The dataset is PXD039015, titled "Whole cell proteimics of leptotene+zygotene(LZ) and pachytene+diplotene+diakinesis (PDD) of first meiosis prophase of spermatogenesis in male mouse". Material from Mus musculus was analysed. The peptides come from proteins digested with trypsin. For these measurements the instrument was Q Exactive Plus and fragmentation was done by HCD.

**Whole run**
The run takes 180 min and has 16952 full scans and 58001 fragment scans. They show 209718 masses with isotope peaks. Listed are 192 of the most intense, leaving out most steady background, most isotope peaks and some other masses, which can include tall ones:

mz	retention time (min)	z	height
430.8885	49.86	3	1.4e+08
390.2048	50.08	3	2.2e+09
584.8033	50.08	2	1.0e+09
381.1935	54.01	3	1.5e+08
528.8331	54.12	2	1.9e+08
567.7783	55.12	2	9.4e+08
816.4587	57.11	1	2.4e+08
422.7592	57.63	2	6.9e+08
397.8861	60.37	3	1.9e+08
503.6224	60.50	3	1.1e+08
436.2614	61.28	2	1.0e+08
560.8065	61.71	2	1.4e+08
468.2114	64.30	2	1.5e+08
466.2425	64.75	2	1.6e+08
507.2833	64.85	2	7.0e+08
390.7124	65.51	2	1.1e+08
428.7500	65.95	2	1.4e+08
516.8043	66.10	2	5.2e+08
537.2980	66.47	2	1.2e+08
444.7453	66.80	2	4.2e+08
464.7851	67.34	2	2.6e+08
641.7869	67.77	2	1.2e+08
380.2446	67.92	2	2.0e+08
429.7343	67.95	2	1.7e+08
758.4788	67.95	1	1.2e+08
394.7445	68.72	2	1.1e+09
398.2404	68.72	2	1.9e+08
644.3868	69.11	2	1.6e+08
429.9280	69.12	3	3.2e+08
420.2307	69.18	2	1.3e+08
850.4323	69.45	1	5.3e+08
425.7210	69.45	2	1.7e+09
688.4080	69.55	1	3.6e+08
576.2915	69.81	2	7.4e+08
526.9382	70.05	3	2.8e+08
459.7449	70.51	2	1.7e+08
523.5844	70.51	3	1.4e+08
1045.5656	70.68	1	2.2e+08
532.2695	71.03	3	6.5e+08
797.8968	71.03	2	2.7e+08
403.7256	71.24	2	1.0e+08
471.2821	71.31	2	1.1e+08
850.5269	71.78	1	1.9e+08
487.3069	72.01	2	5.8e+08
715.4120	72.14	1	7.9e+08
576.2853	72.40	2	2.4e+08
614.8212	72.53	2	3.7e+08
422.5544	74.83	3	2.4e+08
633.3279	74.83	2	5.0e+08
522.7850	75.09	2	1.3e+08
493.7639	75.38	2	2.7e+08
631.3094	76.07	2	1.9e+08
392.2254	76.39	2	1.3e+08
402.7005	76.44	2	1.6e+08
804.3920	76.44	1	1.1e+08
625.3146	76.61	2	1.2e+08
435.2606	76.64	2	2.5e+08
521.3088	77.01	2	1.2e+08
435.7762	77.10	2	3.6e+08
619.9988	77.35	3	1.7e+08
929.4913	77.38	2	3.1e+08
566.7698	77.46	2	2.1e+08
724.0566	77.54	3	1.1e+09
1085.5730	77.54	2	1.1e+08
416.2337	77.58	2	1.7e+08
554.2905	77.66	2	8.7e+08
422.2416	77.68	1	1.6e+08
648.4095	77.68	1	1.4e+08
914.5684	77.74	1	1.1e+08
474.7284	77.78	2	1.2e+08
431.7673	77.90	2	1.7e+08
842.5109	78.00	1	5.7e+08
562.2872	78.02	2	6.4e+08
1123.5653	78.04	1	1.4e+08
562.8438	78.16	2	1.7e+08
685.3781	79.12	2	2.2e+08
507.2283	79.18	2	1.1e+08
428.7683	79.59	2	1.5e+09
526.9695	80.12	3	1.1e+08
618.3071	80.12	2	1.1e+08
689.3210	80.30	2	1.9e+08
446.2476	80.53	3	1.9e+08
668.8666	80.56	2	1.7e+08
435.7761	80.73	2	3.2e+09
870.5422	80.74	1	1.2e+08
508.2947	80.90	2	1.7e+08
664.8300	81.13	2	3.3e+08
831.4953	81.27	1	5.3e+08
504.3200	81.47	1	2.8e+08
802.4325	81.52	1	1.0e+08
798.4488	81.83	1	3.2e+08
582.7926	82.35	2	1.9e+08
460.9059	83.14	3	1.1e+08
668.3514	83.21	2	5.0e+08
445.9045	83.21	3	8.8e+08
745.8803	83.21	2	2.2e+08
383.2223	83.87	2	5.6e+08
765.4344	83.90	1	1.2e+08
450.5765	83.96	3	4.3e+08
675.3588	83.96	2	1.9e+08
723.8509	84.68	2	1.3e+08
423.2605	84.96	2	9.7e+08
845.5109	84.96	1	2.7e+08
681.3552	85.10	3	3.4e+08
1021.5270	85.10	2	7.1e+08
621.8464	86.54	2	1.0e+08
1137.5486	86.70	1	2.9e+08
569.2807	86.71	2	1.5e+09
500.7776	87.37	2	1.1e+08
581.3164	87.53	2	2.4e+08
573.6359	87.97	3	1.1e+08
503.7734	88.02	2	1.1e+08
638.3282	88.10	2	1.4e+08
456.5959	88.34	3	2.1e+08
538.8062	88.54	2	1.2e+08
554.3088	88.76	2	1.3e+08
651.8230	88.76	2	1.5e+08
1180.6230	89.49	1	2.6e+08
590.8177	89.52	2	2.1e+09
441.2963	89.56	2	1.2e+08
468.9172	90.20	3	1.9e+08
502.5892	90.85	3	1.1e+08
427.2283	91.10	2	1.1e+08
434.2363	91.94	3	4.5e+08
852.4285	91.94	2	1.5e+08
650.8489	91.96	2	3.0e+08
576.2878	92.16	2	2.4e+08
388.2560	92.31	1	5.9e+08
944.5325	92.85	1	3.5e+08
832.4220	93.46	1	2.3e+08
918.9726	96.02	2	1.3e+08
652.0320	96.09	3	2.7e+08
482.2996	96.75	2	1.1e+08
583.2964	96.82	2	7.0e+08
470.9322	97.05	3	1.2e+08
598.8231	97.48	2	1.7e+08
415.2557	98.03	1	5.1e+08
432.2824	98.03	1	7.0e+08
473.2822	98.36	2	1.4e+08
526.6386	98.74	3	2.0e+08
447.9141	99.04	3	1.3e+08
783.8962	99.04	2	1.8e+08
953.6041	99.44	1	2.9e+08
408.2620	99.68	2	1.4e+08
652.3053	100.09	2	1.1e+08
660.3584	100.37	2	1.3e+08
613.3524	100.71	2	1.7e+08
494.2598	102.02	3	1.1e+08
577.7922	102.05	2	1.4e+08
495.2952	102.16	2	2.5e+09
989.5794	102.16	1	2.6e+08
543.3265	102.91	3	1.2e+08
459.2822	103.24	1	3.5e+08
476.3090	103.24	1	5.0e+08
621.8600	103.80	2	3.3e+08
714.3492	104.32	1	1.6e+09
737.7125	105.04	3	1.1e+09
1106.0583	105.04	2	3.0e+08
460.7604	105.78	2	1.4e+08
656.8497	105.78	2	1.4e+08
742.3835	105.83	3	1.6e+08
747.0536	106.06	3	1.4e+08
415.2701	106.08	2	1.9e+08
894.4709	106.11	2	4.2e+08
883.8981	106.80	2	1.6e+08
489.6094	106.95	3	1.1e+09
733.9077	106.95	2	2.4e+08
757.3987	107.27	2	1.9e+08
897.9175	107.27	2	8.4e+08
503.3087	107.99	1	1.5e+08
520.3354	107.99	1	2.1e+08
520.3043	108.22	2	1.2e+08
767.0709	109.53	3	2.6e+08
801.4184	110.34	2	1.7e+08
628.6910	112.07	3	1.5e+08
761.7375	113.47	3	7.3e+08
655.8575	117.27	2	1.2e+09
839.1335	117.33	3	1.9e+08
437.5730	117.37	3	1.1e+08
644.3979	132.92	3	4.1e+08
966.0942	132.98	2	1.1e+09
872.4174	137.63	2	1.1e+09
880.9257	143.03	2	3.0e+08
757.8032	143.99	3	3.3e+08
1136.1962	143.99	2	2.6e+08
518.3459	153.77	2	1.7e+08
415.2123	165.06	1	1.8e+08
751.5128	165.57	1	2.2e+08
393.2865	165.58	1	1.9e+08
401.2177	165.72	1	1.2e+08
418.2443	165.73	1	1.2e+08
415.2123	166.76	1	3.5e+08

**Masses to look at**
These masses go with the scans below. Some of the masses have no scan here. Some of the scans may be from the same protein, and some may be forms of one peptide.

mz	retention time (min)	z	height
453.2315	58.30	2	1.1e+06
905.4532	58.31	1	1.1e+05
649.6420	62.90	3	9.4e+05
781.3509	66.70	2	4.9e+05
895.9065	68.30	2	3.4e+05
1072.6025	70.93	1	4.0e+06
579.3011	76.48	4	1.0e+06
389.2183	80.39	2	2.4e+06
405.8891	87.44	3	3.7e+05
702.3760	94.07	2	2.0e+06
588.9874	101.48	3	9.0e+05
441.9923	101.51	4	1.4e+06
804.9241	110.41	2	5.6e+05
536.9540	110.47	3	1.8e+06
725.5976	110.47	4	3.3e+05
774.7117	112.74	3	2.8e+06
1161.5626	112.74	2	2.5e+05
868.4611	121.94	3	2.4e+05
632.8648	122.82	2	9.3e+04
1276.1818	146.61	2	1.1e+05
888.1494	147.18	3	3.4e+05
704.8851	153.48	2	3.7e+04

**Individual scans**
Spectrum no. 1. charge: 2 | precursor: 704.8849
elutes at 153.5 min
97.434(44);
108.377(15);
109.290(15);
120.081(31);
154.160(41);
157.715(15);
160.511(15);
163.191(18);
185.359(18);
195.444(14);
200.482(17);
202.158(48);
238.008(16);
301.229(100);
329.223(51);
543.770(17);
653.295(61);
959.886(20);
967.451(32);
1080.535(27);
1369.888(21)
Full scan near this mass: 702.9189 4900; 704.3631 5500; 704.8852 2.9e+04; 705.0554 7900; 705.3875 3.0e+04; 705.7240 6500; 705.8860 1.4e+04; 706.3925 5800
Interpretation: no reliable match

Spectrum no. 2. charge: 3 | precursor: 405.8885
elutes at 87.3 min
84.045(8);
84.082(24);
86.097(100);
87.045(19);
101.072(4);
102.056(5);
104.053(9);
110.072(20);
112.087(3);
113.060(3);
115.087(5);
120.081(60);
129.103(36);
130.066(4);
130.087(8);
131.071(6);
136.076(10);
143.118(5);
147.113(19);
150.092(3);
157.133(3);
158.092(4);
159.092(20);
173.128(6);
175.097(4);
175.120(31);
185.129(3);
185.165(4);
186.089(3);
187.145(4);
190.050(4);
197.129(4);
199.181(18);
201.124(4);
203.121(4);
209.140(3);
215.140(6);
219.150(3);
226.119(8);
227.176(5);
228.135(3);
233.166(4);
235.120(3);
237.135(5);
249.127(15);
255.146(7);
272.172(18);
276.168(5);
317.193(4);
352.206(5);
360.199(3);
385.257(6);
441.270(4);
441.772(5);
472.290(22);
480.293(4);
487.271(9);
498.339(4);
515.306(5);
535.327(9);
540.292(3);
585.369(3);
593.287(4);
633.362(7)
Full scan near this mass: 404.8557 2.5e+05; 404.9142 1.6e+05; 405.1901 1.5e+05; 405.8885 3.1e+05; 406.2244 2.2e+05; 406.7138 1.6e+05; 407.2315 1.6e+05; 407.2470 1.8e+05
Interpretation: KWLSSDNIPR - 0.60; or none of these - 0.40
Source protein: Predicted gene, OTTMUSG00000010747 (Aadacl4, B9EKM6), if the peptide is right
Ion assignments: 86.097 -> immonium L/I, 175.120 -> y1, 84.082 -> immonium K-NH3, 159.092 -> immonium W, 272.172 -> y2, 255.146 -> y2-NH3, 385.257 -> y3, 158.092 -> b2++, 112.087 -> immonium R-NH3

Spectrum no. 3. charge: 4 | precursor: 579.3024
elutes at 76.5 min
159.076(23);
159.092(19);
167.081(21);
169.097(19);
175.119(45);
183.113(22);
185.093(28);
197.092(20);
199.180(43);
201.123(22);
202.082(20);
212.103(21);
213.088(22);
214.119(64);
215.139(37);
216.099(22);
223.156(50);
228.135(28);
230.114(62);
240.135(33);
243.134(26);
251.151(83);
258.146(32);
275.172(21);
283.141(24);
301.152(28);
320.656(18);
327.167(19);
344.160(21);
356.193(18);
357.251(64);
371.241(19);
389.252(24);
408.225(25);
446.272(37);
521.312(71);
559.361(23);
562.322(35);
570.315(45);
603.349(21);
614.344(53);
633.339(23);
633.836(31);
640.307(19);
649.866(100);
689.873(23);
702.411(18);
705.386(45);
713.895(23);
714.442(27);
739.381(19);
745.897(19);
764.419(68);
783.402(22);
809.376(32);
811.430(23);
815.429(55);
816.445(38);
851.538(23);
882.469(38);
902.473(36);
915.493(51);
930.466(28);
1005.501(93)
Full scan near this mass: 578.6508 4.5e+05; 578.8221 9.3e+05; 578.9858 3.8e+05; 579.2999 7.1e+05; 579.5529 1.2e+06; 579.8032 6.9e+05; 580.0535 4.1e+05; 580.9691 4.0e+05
Interpretation: VNSAANTETQAASAFHTQKPLK - 0.90
Source protein: Retinoblastoma-associated protein (Rb1, P13405)
Ion assignments: 649.866 -> y12++, 764.419 -> y14++, 214.119 -> b2, 357.251 -> y3, 230.114 -> internal SAA, 614.344 -> y11++, 705.386 -> y13-NH3++, 570.315 -> y10-NH3++, 301.152 -> b3, 283.141 -> b3-H2O, 713.895 -> y13++, 212.103 -> internal SAA-H2O, 197.092 -> b2-NH3, 640.307 -> b7-H2O

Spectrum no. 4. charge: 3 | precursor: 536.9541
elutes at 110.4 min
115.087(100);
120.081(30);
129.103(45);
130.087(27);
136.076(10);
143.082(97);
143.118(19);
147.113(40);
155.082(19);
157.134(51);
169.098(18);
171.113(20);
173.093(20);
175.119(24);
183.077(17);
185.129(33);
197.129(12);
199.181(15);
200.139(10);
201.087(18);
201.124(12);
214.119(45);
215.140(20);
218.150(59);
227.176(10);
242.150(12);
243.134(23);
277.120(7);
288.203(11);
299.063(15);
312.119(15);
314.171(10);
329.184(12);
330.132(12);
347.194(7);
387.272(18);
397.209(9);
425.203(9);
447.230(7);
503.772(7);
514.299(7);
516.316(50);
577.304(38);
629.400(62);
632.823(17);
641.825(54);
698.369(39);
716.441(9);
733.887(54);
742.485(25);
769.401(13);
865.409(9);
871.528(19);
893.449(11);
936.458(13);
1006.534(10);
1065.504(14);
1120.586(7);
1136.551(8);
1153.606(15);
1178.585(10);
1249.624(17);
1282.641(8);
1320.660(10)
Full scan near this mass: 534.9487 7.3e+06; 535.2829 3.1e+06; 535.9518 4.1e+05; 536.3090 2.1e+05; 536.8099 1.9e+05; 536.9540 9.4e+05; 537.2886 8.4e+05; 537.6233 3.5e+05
Interpretation: AAALEFLNRFEEAK - 0.99
Source protein: Stress-induced-phosphoprotein 1 (Stip1, Q60864)
Ion assignments: 115.087 -> a2, 143.082 -> b2, 218.150 -> y2, 733.887 -> y12++, 641.825 -> y10++, 157.134 -> internal AL-CO, 214.119 -> b3, 129.103 -> y1-H2O, 147.113 -> y1, 698.369 -> y11++, 577.304 -> y9++, 185.129 -> internal AL, 120.081 -> immonium F, 130.087 -> y1-NH3, 243.134 -> internal LE, 215.140 -> internal LE-CO, 173.093 -> internal EA-CO, 201.087 -> internal EA, 632.823 -> y10-H2O++, 183.077 -> internal EA-H2O, 312.119 -> internal EEA-H2O, 1153.606 -> y9, 769.401 -> y13++, 330.132 -> internal EEA, 201.124 -> y2-NH3, 329.184 -> y3-H2O, 893.449 -> y7, 200.139 -> y2-H2O, 1006.534 -> y8, 314.171 -> internal ALE, 1282.641 -> y10, 347.194 -> y3, 503.772 -> y8++, 277.120 -> internal EF, 447.230 -> y7++

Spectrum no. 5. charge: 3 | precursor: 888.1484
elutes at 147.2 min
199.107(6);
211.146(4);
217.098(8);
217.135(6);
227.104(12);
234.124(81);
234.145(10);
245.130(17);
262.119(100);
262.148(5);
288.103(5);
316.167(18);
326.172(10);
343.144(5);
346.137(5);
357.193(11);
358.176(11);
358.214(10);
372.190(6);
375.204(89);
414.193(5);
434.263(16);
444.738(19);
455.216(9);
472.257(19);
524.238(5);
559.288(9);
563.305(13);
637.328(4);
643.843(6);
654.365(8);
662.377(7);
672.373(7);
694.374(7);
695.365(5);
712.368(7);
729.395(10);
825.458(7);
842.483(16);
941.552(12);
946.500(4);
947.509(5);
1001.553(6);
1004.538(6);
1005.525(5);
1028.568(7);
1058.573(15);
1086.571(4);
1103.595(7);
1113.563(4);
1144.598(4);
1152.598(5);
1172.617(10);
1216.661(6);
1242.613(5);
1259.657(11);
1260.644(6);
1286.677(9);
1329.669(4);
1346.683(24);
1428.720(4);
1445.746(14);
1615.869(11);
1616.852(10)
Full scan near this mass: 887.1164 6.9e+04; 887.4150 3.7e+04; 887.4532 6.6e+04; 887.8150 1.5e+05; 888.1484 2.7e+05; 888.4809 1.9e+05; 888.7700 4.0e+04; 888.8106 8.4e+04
Interpretation: NFIPFINSLGIVSSNGLPEVESLSK with an M+1 precursor - 0.99
Source protein: Retinoblastoma-associated protein (Rb1, P13405)
Ion assignments: 262.119 -> b2, 375.204 -> b3, 234.124 -> a2, 1346.683 -> y13, 444.738 -> y8++, 472.257 -> b4, 245.130 -> internal PF, 434.263 -> y4, 1058.573 -> y10, 1445.746 -> y14, 563.305 -> y5, 227.104 -> internal PE, 357.193 -> b3-H2O, 358.176 -> b3-NH3, 1259.657 -> y12, 1615.869 -> y16, 358.214 -> internal FIP, 234.145 -> y2, 1172.617 -> y11, 326.172 -> internal PEV, 455.216 -> internal PEVE, 559.288 -> internal PFINS, 672.373 -> internal PFINSL, 1103.595 -> b10, 662.377 -> y6, 1028.568 -> b9-H2O, 1001.553 -> y9, 372.190 -> internal NSLG, 217.135 -> internal PF-CO, 199.107 -> internal PE-CO, 346.137 -> internal SSNG, 1242.613 -> y12-NH3, 211.146 -> internal IP, 1329.669 -> y13-NH3, 1428.720 -> y14-NH3, 1086.571 -> b10-NH3

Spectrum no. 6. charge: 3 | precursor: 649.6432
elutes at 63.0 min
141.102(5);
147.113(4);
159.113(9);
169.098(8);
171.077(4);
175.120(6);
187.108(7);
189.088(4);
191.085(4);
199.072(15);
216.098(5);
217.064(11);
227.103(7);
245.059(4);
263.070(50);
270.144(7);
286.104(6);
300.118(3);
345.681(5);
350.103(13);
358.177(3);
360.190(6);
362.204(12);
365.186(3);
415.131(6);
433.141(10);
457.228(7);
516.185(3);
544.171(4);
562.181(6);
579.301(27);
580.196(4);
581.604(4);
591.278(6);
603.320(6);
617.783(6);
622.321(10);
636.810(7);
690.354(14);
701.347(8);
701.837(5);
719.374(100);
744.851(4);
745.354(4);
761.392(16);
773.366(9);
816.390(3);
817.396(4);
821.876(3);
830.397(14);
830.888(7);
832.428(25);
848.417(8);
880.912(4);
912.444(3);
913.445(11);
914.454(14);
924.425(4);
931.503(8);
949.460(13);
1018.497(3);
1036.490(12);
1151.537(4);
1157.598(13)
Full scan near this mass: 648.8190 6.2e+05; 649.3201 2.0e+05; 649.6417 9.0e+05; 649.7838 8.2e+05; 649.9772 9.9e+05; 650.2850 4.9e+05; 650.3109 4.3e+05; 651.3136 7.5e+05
Interpretation: VSTNGSEDPEVAASGENKR - 0.99
Source protein: E3 ubiquitin-protein ligase Itchy (Itch, Q8C863)
Ion assignments: 579.301 -> y11++, 832.428 -> y8, 761.392 -> y7, 690.354 -> y6, 1157.598 -> y11, 773.366 -> y15++, 159.113 -> a2, 931.503 -> y9, 169.098 -> b2-H2O, 270.144 -> b3-H2O, 187.108 -> b2, 636.810 -> y12++, 175.120 -> y1, 603.320 -> y5, 216.098 -> internal ASG, 345.681 -> y6++, 745.354 -> y14++ isotope, 744.851 -> y14++, 880.912 -> y17++, 924.425 -> y18++, 821.876 -> y16-NH3++
Likely co-fragmented peptide: M(+15.99)DSTEPPYSQK, charge 2, m/z 649.78; its peaks: 147.113 -> y1, 263.070 -> b2, 350.103 -> b3, 362.204 -> y3, 580.196 -> b5, 622.321 -> y5, 719.374 -> y6, 848.417 -> y7, 949.460 -> y8, 1036.490 -> y9

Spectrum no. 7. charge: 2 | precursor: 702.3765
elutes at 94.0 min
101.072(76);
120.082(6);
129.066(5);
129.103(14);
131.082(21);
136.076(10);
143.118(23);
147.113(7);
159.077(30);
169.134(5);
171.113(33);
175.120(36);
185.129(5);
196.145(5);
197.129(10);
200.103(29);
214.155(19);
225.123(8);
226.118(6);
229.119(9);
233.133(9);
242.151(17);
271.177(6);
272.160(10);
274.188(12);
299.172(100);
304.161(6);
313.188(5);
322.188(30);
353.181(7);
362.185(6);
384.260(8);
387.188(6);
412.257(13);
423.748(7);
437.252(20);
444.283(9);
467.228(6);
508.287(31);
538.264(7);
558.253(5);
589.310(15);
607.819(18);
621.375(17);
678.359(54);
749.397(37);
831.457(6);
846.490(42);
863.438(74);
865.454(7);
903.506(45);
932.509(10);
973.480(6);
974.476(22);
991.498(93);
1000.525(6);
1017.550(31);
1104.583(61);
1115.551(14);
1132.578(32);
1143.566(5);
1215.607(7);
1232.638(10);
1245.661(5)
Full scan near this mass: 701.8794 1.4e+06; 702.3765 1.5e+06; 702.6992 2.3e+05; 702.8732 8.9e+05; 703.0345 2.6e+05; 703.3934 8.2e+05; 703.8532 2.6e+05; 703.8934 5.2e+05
Interpretation: SALDNGPQIAYVR - 0.90
Source protein: E3 ubiquitin-protein ligase Itchy (Itch, Q8C863)
Ion assignments: 101.072 -> immonium Q, 903.506 -> y8, 846.490 -> y7, 175.120 -> y1, 1132.578 -> y10, 508.287 -> y4, 1017.550 -> y9, 159.077 -> b2, 131.082 -> a2, 437.252 -> y3, 621.375 -> y5, 1115.551 -> y10-NH3, 274.188 -> y2, 272.160 -> b3, 136.076 -> immonium Y, 423.748 -> y7++, 1000.525 -> y9-NH3, 387.188 -> b4, 313.188 -> internal QIA, 558.253 -> b6, 1245.661 -> y11

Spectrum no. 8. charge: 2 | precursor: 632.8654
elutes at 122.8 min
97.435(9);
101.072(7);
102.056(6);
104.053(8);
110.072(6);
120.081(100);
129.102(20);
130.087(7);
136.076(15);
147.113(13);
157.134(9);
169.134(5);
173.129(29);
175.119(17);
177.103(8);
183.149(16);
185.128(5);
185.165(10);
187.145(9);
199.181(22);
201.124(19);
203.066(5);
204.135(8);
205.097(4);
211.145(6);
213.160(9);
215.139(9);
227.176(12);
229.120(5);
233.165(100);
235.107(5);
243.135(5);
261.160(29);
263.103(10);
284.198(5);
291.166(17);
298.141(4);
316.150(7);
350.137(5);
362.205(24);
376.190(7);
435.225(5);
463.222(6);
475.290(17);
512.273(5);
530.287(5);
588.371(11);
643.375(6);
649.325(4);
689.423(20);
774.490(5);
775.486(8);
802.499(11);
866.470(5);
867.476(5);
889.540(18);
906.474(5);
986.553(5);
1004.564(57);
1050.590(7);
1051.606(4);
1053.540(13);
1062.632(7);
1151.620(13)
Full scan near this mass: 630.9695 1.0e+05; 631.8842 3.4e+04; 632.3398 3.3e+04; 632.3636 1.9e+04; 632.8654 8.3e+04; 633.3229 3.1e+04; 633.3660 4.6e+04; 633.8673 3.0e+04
Interpretation: LFDSLTLLASGK - 0.99
Source protein: Broad substrate specificity ATP-binding cassette transporter ABCG2 (Abcg2, Q7TMS5)
Ion assignments: 120.081 -> immonium F, 233.165 -> a2, 1004.564 -> y10, 173.129 -> internal SL-CO, 261.160 -> b2, 362.205 -> y4, 199.181 -> internal LL-CO, 129.102 -> y1-H2O, 689.423 -> y7, 201.124 -> internal SL, 889.540 -> y9, 475.290 -> y5, 291.166 -> y3, 147.113 -> y1, 1151.620 -> y11, 227.176 -> internal LL, 588.371 -> y6, 802.499 -> y8, 263.103 -> internal FD, 187.145 -> internal LT-CO, 215.139 -> internal LT, 157.134 -> internal LA-CO, 204.135 -> y2, 376.190 -> b3, 130.087 -> y1-NH3, 316.150 -> internal DSL, 463.222 -> b4, 185.128 -> internal LA, 986.553 -> y10-H2O, 235.107 -> internal FD-CO, 203.066 -> internal DS, 435.225 -> a4, 350.137 -> internal FDS, 298.141 -> internal DSL-H2O

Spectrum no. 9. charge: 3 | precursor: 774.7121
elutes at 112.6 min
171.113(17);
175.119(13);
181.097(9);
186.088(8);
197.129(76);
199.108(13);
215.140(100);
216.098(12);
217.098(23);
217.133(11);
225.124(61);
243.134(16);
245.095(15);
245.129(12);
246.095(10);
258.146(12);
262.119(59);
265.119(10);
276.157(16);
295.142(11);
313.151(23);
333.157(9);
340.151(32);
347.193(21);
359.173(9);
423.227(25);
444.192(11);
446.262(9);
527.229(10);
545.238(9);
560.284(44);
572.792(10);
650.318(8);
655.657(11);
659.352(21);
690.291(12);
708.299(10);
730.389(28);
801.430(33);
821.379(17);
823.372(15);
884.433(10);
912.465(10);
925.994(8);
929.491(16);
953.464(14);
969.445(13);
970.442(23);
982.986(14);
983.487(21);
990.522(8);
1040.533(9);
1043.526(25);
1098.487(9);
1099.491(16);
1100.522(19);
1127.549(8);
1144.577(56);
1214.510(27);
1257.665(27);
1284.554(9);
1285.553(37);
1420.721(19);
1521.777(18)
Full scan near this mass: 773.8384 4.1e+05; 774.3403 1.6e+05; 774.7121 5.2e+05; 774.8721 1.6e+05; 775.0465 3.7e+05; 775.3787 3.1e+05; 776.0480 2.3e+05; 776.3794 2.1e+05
Interpretation: ELDPTNMTYITNQAAVHFEK - 0.99
Source protein: Stress-induced-phosphoprotein 1 (Stip1, Q60864)
Ion assignments: 215.140 -> a2, 225.124 -> b2-H2O, 1144.577 -> y10, 560.284 -> y4, 801.430 -> y7, 340.151 -> b3-H2O, 730.389 -> y6, 1257.665 -> y11, 1043.526 -> y9, 423.227 -> y3, 313.151 -> internal PTN, 983.487 -> y17++ isotope, 659.352 -> y5, 1420.721 -> y12, 1521.777 -> y13, 171.113 -> internal AV, 929.491 -> y8, 243.134 -> b2, 276.157 -> y2, 982.986 -> y17++, 199.108 -> internal PT, 216.098 -> internal TN, 258.146 -> y2-H2O, 655.657 -> y17+++, 444.192 -> internal PTNM, 295.142 -> internal PTN-H2O, 572.792 -> y10++, 912.465 -> y8-NH3, 265.119 -> internal TY, 545.238 -> internal PTNMT, 181.097 -> internal PT-H2O, 1127.549 -> y10-NH3

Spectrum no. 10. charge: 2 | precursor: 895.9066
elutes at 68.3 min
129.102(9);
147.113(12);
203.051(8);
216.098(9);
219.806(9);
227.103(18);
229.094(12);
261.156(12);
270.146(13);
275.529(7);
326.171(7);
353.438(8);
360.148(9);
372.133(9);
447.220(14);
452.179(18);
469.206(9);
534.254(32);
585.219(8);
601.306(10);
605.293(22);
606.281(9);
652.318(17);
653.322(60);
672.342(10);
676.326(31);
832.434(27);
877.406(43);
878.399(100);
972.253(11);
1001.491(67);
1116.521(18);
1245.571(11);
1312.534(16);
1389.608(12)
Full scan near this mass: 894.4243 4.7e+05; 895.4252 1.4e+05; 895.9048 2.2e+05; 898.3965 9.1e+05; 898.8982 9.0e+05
Compared with scan 6, this peptide measures about 156.11 Da lighter. Shifted by that mass: that scan's y5 to 447.220 (y4 here), y6 to 534.254 (y5 here), y7 to 605.293 (y6 here), y8 to 676.326 (y7 here), y11 to 1001.491 (y10 here).
Interpretation: VSTNGSEDPEVAASGENK - 0.99
Source protein: E3 ubiquitin-protein ligase Itchy (Itch, Q8C863)
Ion assignments: 1001.491 -> y10, 534.254 -> y5, 676.326 -> y7, 605.293 -> y6, 1116.521 -> y11, 447.220 -> y4, 270.146 -> b3-H2O, 1389.608 -> y14, 147.113 -> y1, 261.156 -> y2, 1245.571 -> y12, 129.102 -> y1-H2O, 216.098 -> internal ASG, 326.171 -> internal PEV

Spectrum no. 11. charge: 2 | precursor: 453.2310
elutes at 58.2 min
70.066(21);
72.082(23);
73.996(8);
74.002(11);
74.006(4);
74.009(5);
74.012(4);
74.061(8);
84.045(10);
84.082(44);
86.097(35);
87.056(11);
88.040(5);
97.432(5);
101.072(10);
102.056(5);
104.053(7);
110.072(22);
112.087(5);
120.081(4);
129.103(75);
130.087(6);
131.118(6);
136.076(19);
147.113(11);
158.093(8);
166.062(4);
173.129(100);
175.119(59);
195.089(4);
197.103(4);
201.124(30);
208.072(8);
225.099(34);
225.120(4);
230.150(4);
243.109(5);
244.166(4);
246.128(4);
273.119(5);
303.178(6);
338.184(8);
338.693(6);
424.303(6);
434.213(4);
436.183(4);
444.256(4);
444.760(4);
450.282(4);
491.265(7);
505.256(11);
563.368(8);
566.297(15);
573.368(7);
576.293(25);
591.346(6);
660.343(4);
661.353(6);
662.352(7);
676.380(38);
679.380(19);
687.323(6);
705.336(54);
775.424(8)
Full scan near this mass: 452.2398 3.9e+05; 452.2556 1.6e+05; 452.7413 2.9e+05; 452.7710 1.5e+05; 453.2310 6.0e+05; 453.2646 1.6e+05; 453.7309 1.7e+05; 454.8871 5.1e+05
Interpretation: TVEAAMQR - 0.99
Source protein: F-box only protein 22 (Fbxo22, Q78JE5)
Ion assignments: 173.129 -> a2, 175.119 -> y1, 705.336 -> y6, 201.124 -> b2, 576.293 -> y5, 72.082 -> immonium V, 505.256 -> y4, 101.072 -> immonium Q, 84.045 -> immonium E-H2O, 158.093 -> y1-NH3, 74.061 -> a1, 104.053 -> immonium M, 303.178 -> y2, 687.323 -> y6-H2O, 112.087 -> immonium R-NH3, 102.056 -> immonium E

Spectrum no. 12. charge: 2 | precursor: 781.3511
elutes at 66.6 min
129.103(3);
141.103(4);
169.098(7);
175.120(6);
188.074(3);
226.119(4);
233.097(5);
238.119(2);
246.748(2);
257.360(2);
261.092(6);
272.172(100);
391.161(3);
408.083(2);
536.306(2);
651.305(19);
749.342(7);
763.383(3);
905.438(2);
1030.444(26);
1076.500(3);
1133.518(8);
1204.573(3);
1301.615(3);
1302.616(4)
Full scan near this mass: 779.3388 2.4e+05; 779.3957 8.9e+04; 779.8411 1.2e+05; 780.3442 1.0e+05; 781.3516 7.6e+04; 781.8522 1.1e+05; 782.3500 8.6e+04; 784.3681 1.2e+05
Interpretation: MEPAGGGGGVSSSTDPR - 0.99
Source protein: F-box only protein 22 (Fbxo22, Q78JE5)
Ion assignments: 272.172 -> y2, 651.305 -> y15++, 1133.518 -> y13, 749.342 -> y7, 169.098 -> internal PA, 261.092 -> b2, 175.120 -> y1, 233.097 -> a2, 226.119 -> internal PAG, 141.103 -> internal PA-CO, 1302.616 -> y15 isotope, 1076.500 -> y12, 1204.573 -> y14, 1301.615 -> y15, 905.438 -> y9

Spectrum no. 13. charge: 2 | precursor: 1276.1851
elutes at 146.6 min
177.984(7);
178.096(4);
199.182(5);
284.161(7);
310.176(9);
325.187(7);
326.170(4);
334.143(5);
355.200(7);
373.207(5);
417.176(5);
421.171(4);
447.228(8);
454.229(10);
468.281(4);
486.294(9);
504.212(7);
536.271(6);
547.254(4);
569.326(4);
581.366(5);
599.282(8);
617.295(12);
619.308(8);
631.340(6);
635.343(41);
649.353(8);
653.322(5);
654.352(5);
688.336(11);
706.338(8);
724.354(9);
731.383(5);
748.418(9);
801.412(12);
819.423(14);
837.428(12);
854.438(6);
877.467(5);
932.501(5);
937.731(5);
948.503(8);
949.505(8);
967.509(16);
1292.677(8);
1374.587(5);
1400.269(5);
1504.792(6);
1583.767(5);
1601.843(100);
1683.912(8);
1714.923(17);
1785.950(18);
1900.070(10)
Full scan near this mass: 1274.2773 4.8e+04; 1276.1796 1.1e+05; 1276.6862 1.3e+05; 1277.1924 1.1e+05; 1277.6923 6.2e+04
Interpretation: ISTYSTIAIPNIESIAELPLDYK - 0.90
Source protein: 5'-nucleotidase domain-containing protein 1 (Nt5dc1, Q8C5P5)
Ion assignments: 1601.843 -> y14, 635.343 -> y5, 1785.950 -> y16, 1714.923 -> y15, 819.423 -> b8-H2O, 837.428 -> b8, 801.412 -> y14++, 454.229 -> internal PNIE, 748.418 -> y6, 310.176 -> y2, 949.505 -> y8 isotope, 948.503 -> y8, 447.228 -> b4-H2O, 284.161 -> b3-H2O, 325.187 -> internal IPN, 1504.792 -> y13, 731.383 -> y6-NH3, 932.501 -> b9-H2O, 653.322 -> b6, 373.207 -> internal STIA, 877.467 -> y7, 326.170 -> internal PLD

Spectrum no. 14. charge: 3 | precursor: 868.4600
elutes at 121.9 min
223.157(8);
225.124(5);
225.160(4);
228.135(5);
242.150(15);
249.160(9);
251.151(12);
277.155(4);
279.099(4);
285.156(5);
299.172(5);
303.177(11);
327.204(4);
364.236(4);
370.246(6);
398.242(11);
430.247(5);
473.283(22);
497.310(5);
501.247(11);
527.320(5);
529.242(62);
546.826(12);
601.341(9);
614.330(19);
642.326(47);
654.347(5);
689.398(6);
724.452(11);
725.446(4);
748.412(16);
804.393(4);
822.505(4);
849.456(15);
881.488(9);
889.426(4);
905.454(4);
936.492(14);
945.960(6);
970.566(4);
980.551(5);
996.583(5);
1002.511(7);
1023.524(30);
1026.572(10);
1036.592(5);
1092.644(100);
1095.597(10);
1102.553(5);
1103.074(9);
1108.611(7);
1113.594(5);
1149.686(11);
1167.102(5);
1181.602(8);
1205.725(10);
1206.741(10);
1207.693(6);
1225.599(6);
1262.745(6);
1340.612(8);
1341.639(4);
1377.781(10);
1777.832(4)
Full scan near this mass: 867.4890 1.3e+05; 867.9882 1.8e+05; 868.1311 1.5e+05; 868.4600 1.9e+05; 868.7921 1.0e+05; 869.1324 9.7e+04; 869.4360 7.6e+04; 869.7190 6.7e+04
Interpretation: IQSATVLLTEDVNDAKTVEAAMQR - 0.90
Source protein: F-box only protein 22 (Fbxo22, Q78JE5)
Ion assignments: 242.150 -> b2, 303.177 -> y2, 1181.602 -> y22++, 1002.511 -> y18++, 945.960 -> y17++, 1102.553 -> y20++, 225.124 -> b2-NH3, 889.426 -> y16++, 905.454 -> y8, 1777.832 -> y16, 804.393 -> y7
Likely co-fragmented peptide: DYLHLPPEIVPATLR, charge 2, m/z 867.48; its peaks: 279.099 -> b2, 529.242 -> b4, 642.326 -> b5, 1092.644 -> y10, 1205.725 -> y11

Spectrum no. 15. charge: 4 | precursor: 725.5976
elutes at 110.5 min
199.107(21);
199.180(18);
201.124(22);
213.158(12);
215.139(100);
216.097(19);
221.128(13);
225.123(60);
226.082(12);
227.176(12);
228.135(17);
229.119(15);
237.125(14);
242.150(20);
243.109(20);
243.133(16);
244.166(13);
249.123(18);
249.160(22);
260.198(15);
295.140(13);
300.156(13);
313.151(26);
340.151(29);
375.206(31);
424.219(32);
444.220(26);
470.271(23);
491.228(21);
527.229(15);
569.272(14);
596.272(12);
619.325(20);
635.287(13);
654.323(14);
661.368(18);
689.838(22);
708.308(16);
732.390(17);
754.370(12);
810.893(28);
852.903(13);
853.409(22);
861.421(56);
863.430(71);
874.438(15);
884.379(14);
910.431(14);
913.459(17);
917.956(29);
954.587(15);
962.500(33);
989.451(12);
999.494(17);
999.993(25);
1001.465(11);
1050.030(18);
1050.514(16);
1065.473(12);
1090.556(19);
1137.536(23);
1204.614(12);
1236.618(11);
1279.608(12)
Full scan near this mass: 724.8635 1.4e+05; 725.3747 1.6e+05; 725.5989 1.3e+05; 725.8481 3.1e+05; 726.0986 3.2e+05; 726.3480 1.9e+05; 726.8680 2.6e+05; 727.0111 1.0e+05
Compared with scan 9, the neutral mass is about 577.25 Da heavier. The peaks in common include scan 9's b2. Moved by the same mass, divided by the ion's charge: that scan's y2 to 853.409 (y7 here), y4 to 1137.536 (y9 here), y5 to 1236.618 (y10 here), y10++ to 861.421 (y15++ here).
Interpretation: ELDPTNMTYITNQAAVHFEKGDYNK - 0.99
Source protein: Stress-induced-phosphoprotein 1 (Stip1, Q60864)
Ion assignments: 215.139 -> a2, 225.123 -> b2-H2O, 861.421 -> y15++, 424.219 -> y3, 917.956 -> y16++, 340.151 -> b3-H2O, 810.893 -> y14++, 313.151 -> internal PTN, 999.993 -> y17++ isotope, 1137.536 -> y9, 853.409 -> y7, 689.838 -> y12++, 201.124 -> internal LD-CO, 199.107 -> internal PT, 243.109 -> internal NQ, 242.150 -> internal AAV, 216.097 -> internal TN, 1050.030 -> y18++, 999.494 -> y17++, 708.308 -> internal PTNMTY, 243.133 -> b2, 229.119 -> internal LD, 569.272 -> y9++, 884.379 -> b8-H2O, 654.323 -> y11++, 852.903 -> y15-NH3++, 295.140 -> internal PTN-H2O, 596.272 -> y5, 1065.473 -> b9, 1279.608 -> b11, 1236.618 -> y10

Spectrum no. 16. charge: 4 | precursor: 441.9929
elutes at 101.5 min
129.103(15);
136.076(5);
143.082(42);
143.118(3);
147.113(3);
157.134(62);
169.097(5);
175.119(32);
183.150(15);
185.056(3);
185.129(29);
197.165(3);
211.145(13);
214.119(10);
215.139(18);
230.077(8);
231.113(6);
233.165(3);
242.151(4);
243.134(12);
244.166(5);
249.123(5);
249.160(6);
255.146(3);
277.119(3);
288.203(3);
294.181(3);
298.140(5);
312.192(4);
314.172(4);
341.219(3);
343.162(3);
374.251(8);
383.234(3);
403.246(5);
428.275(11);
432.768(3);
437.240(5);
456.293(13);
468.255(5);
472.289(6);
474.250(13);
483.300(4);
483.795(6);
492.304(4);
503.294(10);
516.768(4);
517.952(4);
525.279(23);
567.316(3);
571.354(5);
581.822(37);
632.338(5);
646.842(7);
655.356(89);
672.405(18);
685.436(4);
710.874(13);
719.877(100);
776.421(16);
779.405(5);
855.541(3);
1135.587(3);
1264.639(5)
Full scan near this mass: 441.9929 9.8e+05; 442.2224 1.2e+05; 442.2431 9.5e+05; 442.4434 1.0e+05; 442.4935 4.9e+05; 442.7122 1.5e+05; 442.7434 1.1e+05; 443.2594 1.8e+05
Against scan 4, this peptide measures about 156.10 Da heavier. The peaks in common include that scan's b2 and b3. Shifted by that mass, divided by the ion's charge: that scan's y2 to 374.251 (y3 here), y3 to 503.294 (y4 here), y7++ to 525.279 (y8++ here), y8++ to 581.822 (y9++ here), y9++ to 655.356 (y10++ here).
Interpretation: AAALEFLNRFEEAKR - 0.99
Source protein: Stress-induced-phosphoprotein 1 (Stip1, Q60864)
Ion assignments: 719.877 -> y11++, 655.356 -> y10++, 157.134 -> internal AL-CO, 143.082 -> b2, 581.822 -> y9++, 175.119 -> y1, 185.129 -> internal AL, 525.279 -> y8++, 215.139 -> internal LE-CO, 776.421 -> y12++, 710.874 -> y11-H2O++, 243.134 -> internal LE, 214.119 -> b3, 503.294 -> y4, 374.251 -> y3, 646.842 -> y10-NH3++, 779.405 -> y6, 468.255 -> y7++, 249.123 -> internal EF-CO, 632.338 -> y5, 437.240 -> y10+++, 516.768 -> y8-NH3++, 314.172 -> internal ALE, 517.952 -> y12+++, 277.119 -> internal EF

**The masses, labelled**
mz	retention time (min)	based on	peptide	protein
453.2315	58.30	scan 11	TVEAAMQR	Fbxo22
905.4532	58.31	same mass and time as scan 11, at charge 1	TVEAAMQR	Fbxo22
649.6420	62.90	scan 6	VSTNGSEDPEVAASGENKR	Itch
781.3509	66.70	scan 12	MEPAGGGGGVSSSTDPR	Fbxo22
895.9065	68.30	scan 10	VSTNGSEDPEVAASGENK	Itch
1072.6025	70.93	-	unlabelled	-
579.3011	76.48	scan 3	VNSAANTETQAASAFHTQKPLK	Rb1
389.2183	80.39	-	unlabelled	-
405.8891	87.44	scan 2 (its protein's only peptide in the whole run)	KWLSSDNIPR (uncertain)	Aadacl4, if the peptide is right (rests on one peptide)
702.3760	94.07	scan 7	SALDNGPQIAYVR	Itch
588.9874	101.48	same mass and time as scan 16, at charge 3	AAALEFLNRFEEAKR	Stip1
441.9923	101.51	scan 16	AAALEFLNRFEEAKR	Stip1
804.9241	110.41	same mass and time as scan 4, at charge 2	AAALEFLNRFEEAK	Stip1
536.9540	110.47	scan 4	AAALEFLNRFEEAK	Stip1
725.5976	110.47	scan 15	ELDPTNMTYITNQAAVHFEKGDYNK	Stip1
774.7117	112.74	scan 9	ELDPTNMTYITNQAAVHFEK	Stip1
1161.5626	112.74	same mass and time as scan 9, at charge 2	ELDPTNMTYITNQAAVHFEK	Stip1
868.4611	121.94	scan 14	IQSATVLLTEDVNDAKTVEAAMQR	Fbxo22
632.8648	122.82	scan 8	LFDSLTLLASGK	Abcg2
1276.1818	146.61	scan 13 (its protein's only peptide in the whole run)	ISTYSTIAIPNIESIAELPLDYK	Nt5dc1 (rests on one peptide)
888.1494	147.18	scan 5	NFIPFINSLGIVSSNGLPEVESLSK with an M+1 precursor	Rb1
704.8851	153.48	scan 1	unlabelled	-

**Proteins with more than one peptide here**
- Scans 3 and 5: 2 peptides of Retinoblastoma-associated protein (Rb1, P13405). These scans cover residues 289-313 and 615-636 of its 921 residues.
- Scans 4, 9, 15 and 16: 4 peptides of Stress-induced-phosphoprotein 1 (Stip1, Q60864). These scans cover residues 79-93 and 253-277 of its 543 residues.
- Scans 6, 7 and 10: 3 peptides of E3 ubiquitin-protein ligase Itchy (Itch, Q8C863). These scans cover residues 175-193 and 475-487 of its 864 residues.
- Scans 11, 12 and 14: 3 peptides of F-box only protein 22 (Fbxo22, Q78JE5). These scans cover residues 1-17 and 284-307 of its 402 residues.